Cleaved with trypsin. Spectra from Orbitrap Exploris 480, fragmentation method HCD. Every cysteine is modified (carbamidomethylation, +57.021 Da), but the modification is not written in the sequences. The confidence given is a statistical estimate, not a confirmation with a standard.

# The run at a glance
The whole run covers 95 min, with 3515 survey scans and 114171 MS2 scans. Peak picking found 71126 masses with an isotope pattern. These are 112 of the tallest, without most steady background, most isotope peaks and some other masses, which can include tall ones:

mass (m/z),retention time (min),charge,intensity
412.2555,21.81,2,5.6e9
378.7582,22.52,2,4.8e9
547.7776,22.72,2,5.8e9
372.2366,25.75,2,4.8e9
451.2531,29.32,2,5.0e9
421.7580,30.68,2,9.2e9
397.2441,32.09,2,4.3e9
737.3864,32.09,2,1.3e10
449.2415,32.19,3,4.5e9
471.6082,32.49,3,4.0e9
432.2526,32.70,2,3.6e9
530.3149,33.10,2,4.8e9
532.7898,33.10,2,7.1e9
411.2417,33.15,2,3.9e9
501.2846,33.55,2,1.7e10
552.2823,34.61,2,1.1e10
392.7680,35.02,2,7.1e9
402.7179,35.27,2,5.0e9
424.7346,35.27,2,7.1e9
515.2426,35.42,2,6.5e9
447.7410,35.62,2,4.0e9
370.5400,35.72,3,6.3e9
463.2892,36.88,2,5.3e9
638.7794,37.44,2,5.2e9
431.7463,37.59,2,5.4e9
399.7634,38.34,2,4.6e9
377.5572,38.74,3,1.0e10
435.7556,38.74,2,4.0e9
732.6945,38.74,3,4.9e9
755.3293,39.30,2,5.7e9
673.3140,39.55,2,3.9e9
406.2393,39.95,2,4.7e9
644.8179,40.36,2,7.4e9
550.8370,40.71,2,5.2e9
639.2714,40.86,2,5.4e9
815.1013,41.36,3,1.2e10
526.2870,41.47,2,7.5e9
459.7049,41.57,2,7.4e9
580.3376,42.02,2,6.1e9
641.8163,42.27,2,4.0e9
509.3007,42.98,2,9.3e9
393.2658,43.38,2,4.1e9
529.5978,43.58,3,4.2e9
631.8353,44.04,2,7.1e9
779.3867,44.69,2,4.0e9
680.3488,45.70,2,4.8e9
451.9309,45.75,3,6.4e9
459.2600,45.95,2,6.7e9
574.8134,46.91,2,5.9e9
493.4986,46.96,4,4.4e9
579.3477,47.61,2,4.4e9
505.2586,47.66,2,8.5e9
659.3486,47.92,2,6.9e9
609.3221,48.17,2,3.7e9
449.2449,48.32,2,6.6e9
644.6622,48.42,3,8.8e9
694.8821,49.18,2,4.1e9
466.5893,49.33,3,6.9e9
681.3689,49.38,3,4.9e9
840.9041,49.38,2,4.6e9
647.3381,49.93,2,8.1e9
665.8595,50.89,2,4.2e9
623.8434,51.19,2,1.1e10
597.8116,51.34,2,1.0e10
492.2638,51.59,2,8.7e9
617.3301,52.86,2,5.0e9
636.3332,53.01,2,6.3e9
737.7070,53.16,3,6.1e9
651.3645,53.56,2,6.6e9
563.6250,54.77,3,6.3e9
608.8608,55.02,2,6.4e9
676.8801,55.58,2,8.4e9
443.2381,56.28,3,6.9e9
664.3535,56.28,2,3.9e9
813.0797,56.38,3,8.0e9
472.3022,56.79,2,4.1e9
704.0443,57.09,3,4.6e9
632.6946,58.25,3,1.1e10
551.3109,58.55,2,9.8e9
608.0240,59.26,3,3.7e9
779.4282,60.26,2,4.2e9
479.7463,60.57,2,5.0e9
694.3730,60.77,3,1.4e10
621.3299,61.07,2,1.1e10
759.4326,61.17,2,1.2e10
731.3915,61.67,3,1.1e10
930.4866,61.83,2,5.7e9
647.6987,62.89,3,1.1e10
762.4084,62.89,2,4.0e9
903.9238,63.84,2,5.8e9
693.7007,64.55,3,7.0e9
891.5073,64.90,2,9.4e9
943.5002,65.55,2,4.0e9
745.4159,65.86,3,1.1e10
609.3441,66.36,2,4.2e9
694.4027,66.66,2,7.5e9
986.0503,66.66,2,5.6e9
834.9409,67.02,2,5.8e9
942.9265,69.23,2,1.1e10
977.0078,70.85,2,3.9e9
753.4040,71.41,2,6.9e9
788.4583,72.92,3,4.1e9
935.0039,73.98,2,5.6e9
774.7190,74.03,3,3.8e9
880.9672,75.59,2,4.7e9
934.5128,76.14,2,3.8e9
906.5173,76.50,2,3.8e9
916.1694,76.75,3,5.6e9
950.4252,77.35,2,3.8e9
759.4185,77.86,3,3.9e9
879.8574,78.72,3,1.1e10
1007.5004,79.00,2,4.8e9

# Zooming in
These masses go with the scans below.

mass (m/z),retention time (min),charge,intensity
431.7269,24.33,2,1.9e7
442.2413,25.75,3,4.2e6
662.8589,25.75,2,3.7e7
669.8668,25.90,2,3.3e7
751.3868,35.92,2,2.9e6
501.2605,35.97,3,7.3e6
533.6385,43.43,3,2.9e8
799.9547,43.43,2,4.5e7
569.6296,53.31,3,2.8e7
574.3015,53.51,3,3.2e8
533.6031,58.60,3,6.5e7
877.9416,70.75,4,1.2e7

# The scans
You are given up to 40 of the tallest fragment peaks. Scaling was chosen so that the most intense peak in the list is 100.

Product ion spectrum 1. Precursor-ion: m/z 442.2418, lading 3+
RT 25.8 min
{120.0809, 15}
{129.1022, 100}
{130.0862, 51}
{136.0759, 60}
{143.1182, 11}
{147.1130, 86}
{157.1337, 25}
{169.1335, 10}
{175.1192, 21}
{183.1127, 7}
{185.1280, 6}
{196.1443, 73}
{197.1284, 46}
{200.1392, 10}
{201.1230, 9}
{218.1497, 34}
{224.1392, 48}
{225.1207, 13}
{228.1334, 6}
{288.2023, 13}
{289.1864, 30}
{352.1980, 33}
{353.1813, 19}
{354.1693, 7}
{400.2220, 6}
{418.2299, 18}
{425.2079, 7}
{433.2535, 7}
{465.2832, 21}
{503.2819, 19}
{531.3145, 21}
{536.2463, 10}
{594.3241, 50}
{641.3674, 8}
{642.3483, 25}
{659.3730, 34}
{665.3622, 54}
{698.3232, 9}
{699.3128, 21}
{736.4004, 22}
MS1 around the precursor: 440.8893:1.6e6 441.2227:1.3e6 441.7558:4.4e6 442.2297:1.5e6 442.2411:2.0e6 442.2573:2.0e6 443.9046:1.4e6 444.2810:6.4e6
Putative peptide: KISSSYGVLNEK (probable)
Fragment assignments: 129.1022: y1-H2O, 130.0862: y1-NH3, 136.0759: imm. Y, 147.1130: y1, 353.1813: b7-H2O²⁺, 503.2819: b5, 641.3674: y6-H2O, 642.3483: y6-NH3, 659.3730: y6

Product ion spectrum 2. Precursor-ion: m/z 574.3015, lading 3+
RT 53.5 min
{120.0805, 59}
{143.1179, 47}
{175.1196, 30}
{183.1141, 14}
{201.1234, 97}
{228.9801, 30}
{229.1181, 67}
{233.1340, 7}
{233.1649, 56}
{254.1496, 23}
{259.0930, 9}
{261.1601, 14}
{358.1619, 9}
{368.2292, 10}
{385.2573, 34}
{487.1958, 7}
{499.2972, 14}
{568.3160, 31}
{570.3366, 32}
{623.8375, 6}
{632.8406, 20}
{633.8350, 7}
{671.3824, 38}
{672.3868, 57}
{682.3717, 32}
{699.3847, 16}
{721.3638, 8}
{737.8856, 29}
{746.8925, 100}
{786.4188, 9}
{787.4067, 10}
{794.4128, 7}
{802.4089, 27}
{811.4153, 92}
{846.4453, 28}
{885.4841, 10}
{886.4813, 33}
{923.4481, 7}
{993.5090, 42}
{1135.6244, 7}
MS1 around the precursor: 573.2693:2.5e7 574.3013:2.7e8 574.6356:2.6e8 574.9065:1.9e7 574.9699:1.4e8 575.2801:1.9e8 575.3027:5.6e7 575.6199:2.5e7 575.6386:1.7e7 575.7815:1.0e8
Putative peptide: VEEVERFFEANPIK[Methyl] (outside chance) / VEEVER[Methyl]FFEANPIK (outside chance)
Fragment assignments (best match): 120.0805: imm. F, 143.1179: y1-H2O, 201.1234: a2, 229.1181: b2, 259.0930: int(EE), 358.1619: b3, 568.3160: y9²⁺, 623.8375: y10-H2O²⁺, 632.8406: y10²⁺, 682.3717: y11²⁺, 737.8856: y12-H2O²⁺, 746.8925: y12²⁺, 802.4089: y13-H2O²⁺, 811.4153: y13²⁺, 1135.6244: y9

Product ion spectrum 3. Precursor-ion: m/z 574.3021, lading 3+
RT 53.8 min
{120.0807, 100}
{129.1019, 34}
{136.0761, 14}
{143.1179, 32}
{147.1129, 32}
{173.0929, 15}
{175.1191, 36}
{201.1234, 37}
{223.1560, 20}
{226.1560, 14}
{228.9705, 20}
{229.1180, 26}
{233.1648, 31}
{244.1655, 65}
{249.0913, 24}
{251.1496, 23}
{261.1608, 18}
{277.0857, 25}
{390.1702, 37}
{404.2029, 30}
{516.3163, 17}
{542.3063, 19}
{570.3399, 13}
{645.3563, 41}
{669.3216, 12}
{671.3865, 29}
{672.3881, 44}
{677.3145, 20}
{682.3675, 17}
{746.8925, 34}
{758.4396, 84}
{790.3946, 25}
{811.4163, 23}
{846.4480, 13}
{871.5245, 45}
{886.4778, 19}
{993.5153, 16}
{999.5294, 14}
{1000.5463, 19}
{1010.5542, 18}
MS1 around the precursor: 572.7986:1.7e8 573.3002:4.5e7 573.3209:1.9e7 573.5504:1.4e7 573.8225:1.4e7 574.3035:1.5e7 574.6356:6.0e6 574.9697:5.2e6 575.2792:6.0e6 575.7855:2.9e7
Putative peptide: VEEVE[Methyl]RFFEANPIK (outside chance) / VEEVERFFE[Methyl]ANPIK (outside chance) / VEEVER[Methyl]FFEANPIK (outside chance)
Fragment assignments (best match): 120.0807: imm. F, 129.1019: y1-H2O, 147.1129: y1, 201.1234: a2, 229.1180: b2, 682.3675: y11²⁺, 746.8925: y12²⁺, 811.4163: y13²⁺

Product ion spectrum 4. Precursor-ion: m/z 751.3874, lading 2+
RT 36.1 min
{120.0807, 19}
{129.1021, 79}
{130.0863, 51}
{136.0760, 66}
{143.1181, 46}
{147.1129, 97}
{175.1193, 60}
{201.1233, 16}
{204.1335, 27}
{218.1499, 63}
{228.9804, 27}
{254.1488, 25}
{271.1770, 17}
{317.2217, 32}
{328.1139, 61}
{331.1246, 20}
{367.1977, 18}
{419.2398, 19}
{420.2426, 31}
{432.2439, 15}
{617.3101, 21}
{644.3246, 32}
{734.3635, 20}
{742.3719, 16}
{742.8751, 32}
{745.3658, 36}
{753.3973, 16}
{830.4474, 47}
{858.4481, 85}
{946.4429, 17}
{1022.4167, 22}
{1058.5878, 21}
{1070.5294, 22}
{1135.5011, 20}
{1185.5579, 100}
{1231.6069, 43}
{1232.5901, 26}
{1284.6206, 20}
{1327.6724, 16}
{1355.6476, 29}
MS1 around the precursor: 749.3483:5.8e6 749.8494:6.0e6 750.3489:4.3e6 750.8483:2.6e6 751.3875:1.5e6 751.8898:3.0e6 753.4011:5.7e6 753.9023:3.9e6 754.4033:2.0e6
Putative peptide: RISMEQLPDDVAK (secure)
Fragment assignments: 129.1021: y1-H2O, 130.0863: y1-NH3, 147.1129: y1, 201.1233: y2-NH3, 218.1499: y2, 317.2217: y3, 328.1139: int(PDD), 432.2439: y4, 617.3101: b5, 644.3246: y6, 742.3719: p-H2O²⁺, 742.8751: p-NH3²⁺, 745.3658: b6, 858.4481: b7, 1070.5294: b9, 1185.5579: b10, 1232.5901: y11, 1284.6206: b11, 1327.6724: y12-H2O, 1355.6476: b12

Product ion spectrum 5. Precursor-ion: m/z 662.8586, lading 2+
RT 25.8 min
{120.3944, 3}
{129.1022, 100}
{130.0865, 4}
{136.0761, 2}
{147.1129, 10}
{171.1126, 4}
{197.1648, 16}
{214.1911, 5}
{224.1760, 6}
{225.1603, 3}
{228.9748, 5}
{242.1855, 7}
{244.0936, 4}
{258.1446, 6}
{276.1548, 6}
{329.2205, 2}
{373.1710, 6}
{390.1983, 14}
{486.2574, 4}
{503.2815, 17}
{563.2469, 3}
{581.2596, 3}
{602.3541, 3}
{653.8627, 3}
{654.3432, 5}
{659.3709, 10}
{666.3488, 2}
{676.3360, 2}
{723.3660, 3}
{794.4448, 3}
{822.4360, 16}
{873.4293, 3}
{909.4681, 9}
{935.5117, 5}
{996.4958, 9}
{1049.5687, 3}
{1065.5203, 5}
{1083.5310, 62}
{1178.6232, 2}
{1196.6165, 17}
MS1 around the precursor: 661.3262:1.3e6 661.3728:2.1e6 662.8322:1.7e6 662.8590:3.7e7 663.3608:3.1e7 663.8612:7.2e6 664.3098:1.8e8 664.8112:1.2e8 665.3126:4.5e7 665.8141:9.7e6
Same neutral mass as scan 1, in a different charge state and at about the same time. Recurring here: that scan's b5, y1 and y6.
Putative peptide: KISSSYGVLNEK (secure)
Fragment assignments: 129.1022: y1-H2O, 130.0865: y1-NH3, 136.0761: imm. Y, 147.1129: y1, 214.1911: a2, 224.1760: b2-H2O, 225.1603: b2-NH3, 242.1855: b2, 244.0936: int(NE), 258.1446: y2-H2O, 276.1548: y2, 329.2205: b3, 373.1710: y3-NH3, 390.1983: y3, 486.2574: b5-NH3, 503.2815: b5, 602.3541: y5, 653.8627: p-H2O²⁺, 654.3432: p-NH3²⁺, 659.3709: y6, 666.3488: b6, 723.3660: b7, 794.4448: a8, 822.4360: b8, 909.4681: y8, 935.5117: b9, 996.4958: y9, 1049.5687: b10, 1065.5203: y10-H2O, 1083.5310: y10, 1178.6232: b11, 1196.6165: y11

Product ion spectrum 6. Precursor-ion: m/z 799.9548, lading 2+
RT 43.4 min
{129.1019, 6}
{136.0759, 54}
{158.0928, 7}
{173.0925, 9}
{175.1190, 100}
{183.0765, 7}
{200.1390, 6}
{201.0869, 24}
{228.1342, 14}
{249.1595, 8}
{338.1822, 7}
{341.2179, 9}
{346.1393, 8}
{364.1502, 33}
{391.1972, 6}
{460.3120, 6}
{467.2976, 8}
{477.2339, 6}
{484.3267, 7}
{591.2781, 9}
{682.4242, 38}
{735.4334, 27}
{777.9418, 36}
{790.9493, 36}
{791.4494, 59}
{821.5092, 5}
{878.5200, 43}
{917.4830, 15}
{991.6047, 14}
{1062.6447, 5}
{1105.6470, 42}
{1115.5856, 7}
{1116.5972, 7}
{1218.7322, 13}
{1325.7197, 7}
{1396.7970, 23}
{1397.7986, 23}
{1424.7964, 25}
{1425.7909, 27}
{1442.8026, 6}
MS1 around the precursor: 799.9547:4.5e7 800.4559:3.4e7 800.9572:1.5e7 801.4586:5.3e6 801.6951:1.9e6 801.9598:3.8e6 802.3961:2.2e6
Putative peptide: EAYINIGRPTPLVR (secure)
Fragment assignments: 136.0759: imm. Y, 158.0928: y1-NH3, 173.0925: a2, 175.1190: y1, 183.0765: b2-H2O, 200.1390: int(IN-CO), 201.0869: b2, 228.1342: int(IN), 341.2179: int(INI), 346.1393: b3-H2O, 364.1502: b3, 391.1972: int(YIN), 467.2976: y4-NH3, 477.2339: b4, 484.3267: y4, 591.2781: b5, 682.4242: y6, 735.4334: y13²⁺, 790.9493: p-H2O²⁺, 791.4494: p-H2O²⁺ M+1, 878.5200: y8-NH3, 917.4830: b8, 991.6047: y9-NH3, 1105.6470: y10-NH3, 1115.5856: b10, 1116.5972: b10 M+1, 1218.7322: y11-NH3, 1325.7197: b12, 1396.7970: a13, 1397.7986: a13 M+1, 1424.7964: b13, 1425.7909: b13 M+1

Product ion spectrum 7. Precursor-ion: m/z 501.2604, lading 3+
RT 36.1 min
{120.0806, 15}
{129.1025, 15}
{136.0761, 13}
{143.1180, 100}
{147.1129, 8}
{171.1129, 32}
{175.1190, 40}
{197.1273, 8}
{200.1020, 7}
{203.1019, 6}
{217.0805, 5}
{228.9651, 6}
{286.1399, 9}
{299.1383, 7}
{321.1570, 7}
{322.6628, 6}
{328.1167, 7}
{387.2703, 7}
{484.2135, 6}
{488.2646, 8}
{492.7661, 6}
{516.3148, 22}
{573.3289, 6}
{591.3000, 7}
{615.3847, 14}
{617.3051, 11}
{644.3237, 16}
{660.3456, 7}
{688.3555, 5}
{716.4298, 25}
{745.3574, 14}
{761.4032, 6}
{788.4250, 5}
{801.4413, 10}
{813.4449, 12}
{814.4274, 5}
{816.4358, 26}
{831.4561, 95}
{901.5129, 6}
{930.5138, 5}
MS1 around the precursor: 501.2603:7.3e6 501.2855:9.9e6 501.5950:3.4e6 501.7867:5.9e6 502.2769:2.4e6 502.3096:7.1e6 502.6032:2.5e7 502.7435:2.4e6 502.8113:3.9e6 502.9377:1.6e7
Same neutral mass as scan 4, at another charge and at about the same time. Shared peaks include scan 4's b5, b6, y1 and y6.
Putative peptide: RISMEQLPDDVAK (probable)
Fragment assignments: 129.1025: y1-H2O, 147.1129: y1, 322.6628: y6²⁺, 488.2646: b4, 617.3051: b5, 644.3237: y6, 745.3574: b6
Another precursor seems to contribute: AVDTVEIVR (2+), giving 171.1129: b2, 175.1190: y1, 286.1399: b3, 387.2703: y3, 516.3148: y4, 615.3847: y5, 716.4298: y6, 831.4561: y7

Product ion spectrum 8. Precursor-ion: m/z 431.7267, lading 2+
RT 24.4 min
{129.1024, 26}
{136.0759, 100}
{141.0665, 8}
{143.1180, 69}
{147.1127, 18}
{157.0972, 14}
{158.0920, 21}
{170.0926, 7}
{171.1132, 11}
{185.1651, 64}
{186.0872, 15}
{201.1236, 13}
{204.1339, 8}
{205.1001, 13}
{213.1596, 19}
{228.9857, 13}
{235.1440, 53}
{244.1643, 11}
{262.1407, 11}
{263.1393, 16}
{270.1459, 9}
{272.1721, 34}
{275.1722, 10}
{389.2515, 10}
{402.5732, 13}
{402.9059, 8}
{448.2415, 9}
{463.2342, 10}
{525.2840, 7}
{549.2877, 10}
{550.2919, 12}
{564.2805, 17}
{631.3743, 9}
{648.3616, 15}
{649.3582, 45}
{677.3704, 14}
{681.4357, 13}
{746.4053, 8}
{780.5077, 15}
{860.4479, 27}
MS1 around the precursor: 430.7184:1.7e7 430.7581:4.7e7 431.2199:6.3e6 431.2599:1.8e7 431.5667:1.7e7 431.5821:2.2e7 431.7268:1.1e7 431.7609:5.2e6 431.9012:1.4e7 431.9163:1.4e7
Putative peptide: NALTGMAGK (probable)
Fragment assignments: 129.1024: y1-H2O, 147.1127: y1, 158.0920: a2, 186.0872: b2, 204.1339: y2, 275.1722: y3, 463.2342: y5, 564.2805: y6, 677.3704: y7
Another precursor seems to contribute: AVYVNDLENKK (3+), giving 171.1132: b2, 389.2515: y3, 631.3743: y5, 746.4053: y6, 860.4479: y7

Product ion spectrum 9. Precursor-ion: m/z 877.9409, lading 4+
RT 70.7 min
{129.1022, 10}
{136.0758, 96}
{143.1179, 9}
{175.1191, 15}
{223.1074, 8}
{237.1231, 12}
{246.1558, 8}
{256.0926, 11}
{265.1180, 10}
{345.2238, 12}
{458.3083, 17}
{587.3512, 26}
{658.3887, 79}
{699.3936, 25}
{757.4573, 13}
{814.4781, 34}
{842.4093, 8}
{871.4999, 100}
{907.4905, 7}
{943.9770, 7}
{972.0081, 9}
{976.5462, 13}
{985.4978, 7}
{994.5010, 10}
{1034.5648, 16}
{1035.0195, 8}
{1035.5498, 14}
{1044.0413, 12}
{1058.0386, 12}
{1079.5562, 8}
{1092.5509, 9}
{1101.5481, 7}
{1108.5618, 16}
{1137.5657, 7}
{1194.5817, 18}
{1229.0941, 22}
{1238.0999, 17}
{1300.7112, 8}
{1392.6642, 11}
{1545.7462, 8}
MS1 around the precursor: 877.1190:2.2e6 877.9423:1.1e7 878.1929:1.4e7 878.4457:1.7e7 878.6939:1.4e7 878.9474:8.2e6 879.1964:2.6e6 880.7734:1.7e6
Putative peptide: ASDPETEAKFQELVK[Methyl]QATVEGDSYGGVAEIVVK (outside chance) / ASDPETEAK[Methyl]FQELVKQATVEGDSYGGVAEIVVK (outside chance)
Fragment assignments (best match): 129.1022: y1-H2O, 136.0758: imm. Y, 256.0926: b3-H2O, 943.9770: b17²⁺, 985.4978: b18-H2O²⁺, 994.5010: b18²⁺, 1035.0195: b19-H2O²⁺, 1044.0413: b19²⁺, 1108.5618: b20²⁺, 1194.5817: b22²⁺, 1229.0941: b23-H2O²⁺, 1238.0999: b23²⁺, 1545.7462: b14

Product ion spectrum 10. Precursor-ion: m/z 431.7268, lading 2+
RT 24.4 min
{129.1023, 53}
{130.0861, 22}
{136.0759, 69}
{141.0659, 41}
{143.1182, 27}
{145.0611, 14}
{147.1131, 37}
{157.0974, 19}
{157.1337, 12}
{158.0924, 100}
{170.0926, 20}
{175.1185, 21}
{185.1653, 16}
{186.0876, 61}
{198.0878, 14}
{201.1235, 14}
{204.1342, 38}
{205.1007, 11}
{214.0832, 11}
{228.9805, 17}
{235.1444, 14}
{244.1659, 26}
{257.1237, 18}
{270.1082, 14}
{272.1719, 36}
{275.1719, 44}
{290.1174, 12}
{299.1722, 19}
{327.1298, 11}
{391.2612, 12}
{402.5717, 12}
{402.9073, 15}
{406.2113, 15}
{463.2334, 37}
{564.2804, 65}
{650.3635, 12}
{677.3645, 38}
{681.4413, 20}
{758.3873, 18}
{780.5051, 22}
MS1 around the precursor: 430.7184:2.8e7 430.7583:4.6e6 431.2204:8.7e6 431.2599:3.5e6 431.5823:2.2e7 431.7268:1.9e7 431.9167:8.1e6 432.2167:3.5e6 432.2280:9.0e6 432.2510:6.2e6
The same precursor as scan 8 and at about the same time. The peaks in common include that scan's b2, y1, y2, y3, y5, y6 and y7.
Putative peptide: NALTGMAGK (secure)
Fragment assignments: 129.1023: y1-H2O, 130.0861: y1-NH3, 147.1131: y1, 158.0924: a2, 186.0876: b2, 204.1342: y2, 275.1719: y3, 290.1174: int(TGM), 299.1722: b3, 406.2113: y4, 463.2334: y5, 564.2804: y6, 677.3645: y7

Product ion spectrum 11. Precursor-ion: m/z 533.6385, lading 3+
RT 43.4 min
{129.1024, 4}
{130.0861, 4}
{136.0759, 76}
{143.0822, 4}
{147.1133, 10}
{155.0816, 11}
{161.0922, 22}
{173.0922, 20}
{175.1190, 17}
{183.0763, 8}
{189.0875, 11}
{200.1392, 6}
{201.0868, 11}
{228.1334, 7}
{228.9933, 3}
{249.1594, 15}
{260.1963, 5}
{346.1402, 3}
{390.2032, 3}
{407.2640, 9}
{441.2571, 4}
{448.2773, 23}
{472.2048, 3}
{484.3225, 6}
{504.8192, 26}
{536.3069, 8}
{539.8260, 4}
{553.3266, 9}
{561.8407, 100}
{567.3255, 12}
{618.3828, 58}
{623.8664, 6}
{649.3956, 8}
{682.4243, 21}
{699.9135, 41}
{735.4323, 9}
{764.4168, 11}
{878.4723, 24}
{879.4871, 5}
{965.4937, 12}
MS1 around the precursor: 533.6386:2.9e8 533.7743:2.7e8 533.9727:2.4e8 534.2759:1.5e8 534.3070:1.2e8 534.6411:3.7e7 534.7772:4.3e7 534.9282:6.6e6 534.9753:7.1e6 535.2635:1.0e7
The same neutral mass as scan 6, in a different charge state and at about the same time. The peaks in common include that scan's b2, y1, y4, y6 and y13²⁺.
Putative peptide: EAYINIGRPTPLVR (secure)
Fragment assignments: 136.0759: imm. Y, 173.0922: a2, 175.1190: y1, 183.0763: b2-H2O, 200.1392: int(IN-CO), 201.0868: b2, 228.1334: int(IN), 346.1402: b3-H2O, 441.2571: int(NIGR), 448.2773: y8²⁺, 484.3225: y4, 504.8192: y9²⁺, 553.3266: y10-NH3²⁺, 561.8407: y10²⁺, 618.3828: y11²⁺, 682.4243: y6, 699.9135: y12²⁺, 735.4323: y13²⁺
Another precursor seems to contribute: TSNDLEFLK (2+), giving 147.1133: y1, 189.0875: b2, 260.1963: y2, 407.2640: y3, 536.3069: y4, 649.3956: y5, 764.4168: y6, 965.4937: y8

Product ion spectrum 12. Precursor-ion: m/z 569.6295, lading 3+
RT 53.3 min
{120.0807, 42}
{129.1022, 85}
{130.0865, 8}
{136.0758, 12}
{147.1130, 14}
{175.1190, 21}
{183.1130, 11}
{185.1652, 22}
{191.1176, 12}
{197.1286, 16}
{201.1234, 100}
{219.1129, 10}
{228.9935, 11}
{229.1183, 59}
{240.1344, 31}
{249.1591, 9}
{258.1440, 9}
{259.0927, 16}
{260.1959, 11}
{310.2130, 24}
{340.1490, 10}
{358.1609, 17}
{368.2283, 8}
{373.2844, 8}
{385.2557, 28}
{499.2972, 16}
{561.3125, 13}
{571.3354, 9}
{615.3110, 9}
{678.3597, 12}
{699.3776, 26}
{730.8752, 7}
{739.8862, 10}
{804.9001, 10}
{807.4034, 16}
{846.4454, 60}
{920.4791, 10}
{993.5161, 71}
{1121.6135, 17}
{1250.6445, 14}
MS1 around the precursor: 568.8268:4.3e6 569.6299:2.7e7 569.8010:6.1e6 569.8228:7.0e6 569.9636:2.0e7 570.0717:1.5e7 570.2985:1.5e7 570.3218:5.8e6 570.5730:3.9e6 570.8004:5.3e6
Putative peptide: VEEVERFFEANPIK (probable)
Fragment assignments: 120.0807: imm. F, 129.1022: y1-H2O, 130.0865: y1-NH3, 147.1130: y1, 201.1234: a2, 229.1183: b2, 260.1959: y2, 340.1490: b3-H2O, 358.1609: b3, 561.3125: y9²⁺, 730.8752: y12-H2O²⁺, 739.8862: y12²⁺, 1121.6135: y9, 1250.6445: y10

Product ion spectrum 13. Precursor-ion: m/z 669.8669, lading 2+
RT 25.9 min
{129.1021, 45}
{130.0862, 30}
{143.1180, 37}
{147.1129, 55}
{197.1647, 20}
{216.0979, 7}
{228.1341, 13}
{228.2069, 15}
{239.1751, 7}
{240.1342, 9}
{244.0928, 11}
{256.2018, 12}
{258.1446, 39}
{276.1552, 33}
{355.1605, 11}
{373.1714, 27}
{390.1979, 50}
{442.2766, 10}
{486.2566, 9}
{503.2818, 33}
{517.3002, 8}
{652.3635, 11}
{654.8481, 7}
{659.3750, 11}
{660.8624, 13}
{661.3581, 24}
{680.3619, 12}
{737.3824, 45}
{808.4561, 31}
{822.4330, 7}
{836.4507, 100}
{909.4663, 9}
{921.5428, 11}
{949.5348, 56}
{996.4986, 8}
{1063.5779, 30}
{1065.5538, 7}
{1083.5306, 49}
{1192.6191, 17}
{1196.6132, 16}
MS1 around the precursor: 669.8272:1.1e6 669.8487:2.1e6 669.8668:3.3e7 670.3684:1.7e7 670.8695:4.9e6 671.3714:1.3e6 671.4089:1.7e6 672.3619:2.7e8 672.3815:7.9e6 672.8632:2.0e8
Compared with scan 1, the neutral mass is about 14.02 Da heavier. The peaks in common include that scan's y1 and y6. Moved by the same mass: scan 1's b5 to 517.3002.
Putative peptide: K[Methyl]ISSSYGVLNEK (probable)
Fragment assignments: 129.1021: y1-H2O, 130.0862: y1-NH3, 147.1129: y1, 216.0979: int(NE-CO), 228.1341: int(LN), 228.2069: a2, 239.1751: b2-NH3, 244.0928: int(NE), 256.2018: b2, 258.1446: y2-H2O, 276.1552: y2, 373.1714: y3-NH3, 390.1979: y3, 486.2566: y4-NH3, 503.2818: y4, 517.3002: b5, 652.3635: a6, 659.3750: y6, 660.8624: p-H2O²⁺, 661.3581: p-NH3²⁺, 680.3619: b6, 737.3824: b7, 808.4561: a8, 822.4330: y7, 836.4507: b8, 909.4663: y8, 921.5428: a9, 949.5348: b9, 996.4986: y9, 1063.5779: b10, 1083.5306: y10, 1192.6191: b11, 1196.6132: y11

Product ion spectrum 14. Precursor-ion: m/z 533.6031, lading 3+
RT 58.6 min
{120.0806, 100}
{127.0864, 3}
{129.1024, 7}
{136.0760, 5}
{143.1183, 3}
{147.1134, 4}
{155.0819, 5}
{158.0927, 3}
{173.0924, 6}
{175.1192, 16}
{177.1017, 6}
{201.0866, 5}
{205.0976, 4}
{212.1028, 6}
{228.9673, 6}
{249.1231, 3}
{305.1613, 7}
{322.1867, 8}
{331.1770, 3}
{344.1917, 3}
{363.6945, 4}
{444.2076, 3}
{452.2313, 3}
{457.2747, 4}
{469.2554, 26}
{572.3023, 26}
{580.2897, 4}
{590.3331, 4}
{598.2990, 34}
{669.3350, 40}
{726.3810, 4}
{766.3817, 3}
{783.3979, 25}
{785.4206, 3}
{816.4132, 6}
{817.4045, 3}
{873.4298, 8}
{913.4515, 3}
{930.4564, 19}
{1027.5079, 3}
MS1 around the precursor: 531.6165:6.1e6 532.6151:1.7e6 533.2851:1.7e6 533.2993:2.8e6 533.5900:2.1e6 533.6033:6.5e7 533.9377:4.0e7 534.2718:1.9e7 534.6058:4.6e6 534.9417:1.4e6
Putative peptide: KTNLDPGGFAEFFR (secure)
Fragment assignments: 120.0806: imm. F, 127.0864: int(PG-CO), 155.0819: int(PG), 158.0927: y1-NH3, 173.0924: int(AE-CO), 175.1192: y1, 177.1017: int(GF-CO), 201.0866: int(AE), 205.0976: int(GF), 212.1028: int(PGG), 305.1613: y2-NH3, 322.1867: y2, 344.1917: b3, 363.6945: b7²⁺, 444.2076: int(TNLD), 452.2313: y3-NH3, 457.2747: b4, 469.2554: y3, 572.3023: b5, 580.2897: y4-H2O, 598.2990: y4, 669.3350: y5, 726.3810: b7, 766.3817: b8-NH3, 783.3979: b8, 816.4132: y6, 873.4298: y7, 913.4515: b9-NH3, 930.4564: b9, 1027.5079: y9

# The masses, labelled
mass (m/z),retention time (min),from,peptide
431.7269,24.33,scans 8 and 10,NALTGMAGK
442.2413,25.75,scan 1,KISSSYGVLNEK
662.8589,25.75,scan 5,KISSSYGVLNEK
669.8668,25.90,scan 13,K[Methyl]ISSSYGVLNEK
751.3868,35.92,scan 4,RISMEQLPDDVAK
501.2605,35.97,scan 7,RISMEQLPDDVAK
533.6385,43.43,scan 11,EAYINIGRPTPLVR
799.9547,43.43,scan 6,EAYINIGRPTPLVR
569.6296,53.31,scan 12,VEEVERFFEANPIK
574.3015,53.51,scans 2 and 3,VEEVERFFEANPIK[Methyl] (only a guess)
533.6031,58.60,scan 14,KTNLDPGGFAEFFR
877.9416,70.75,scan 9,ASDPETEAKFQELVK[Methyl]QATVEGDSYGGVAEIVVK (only a guess)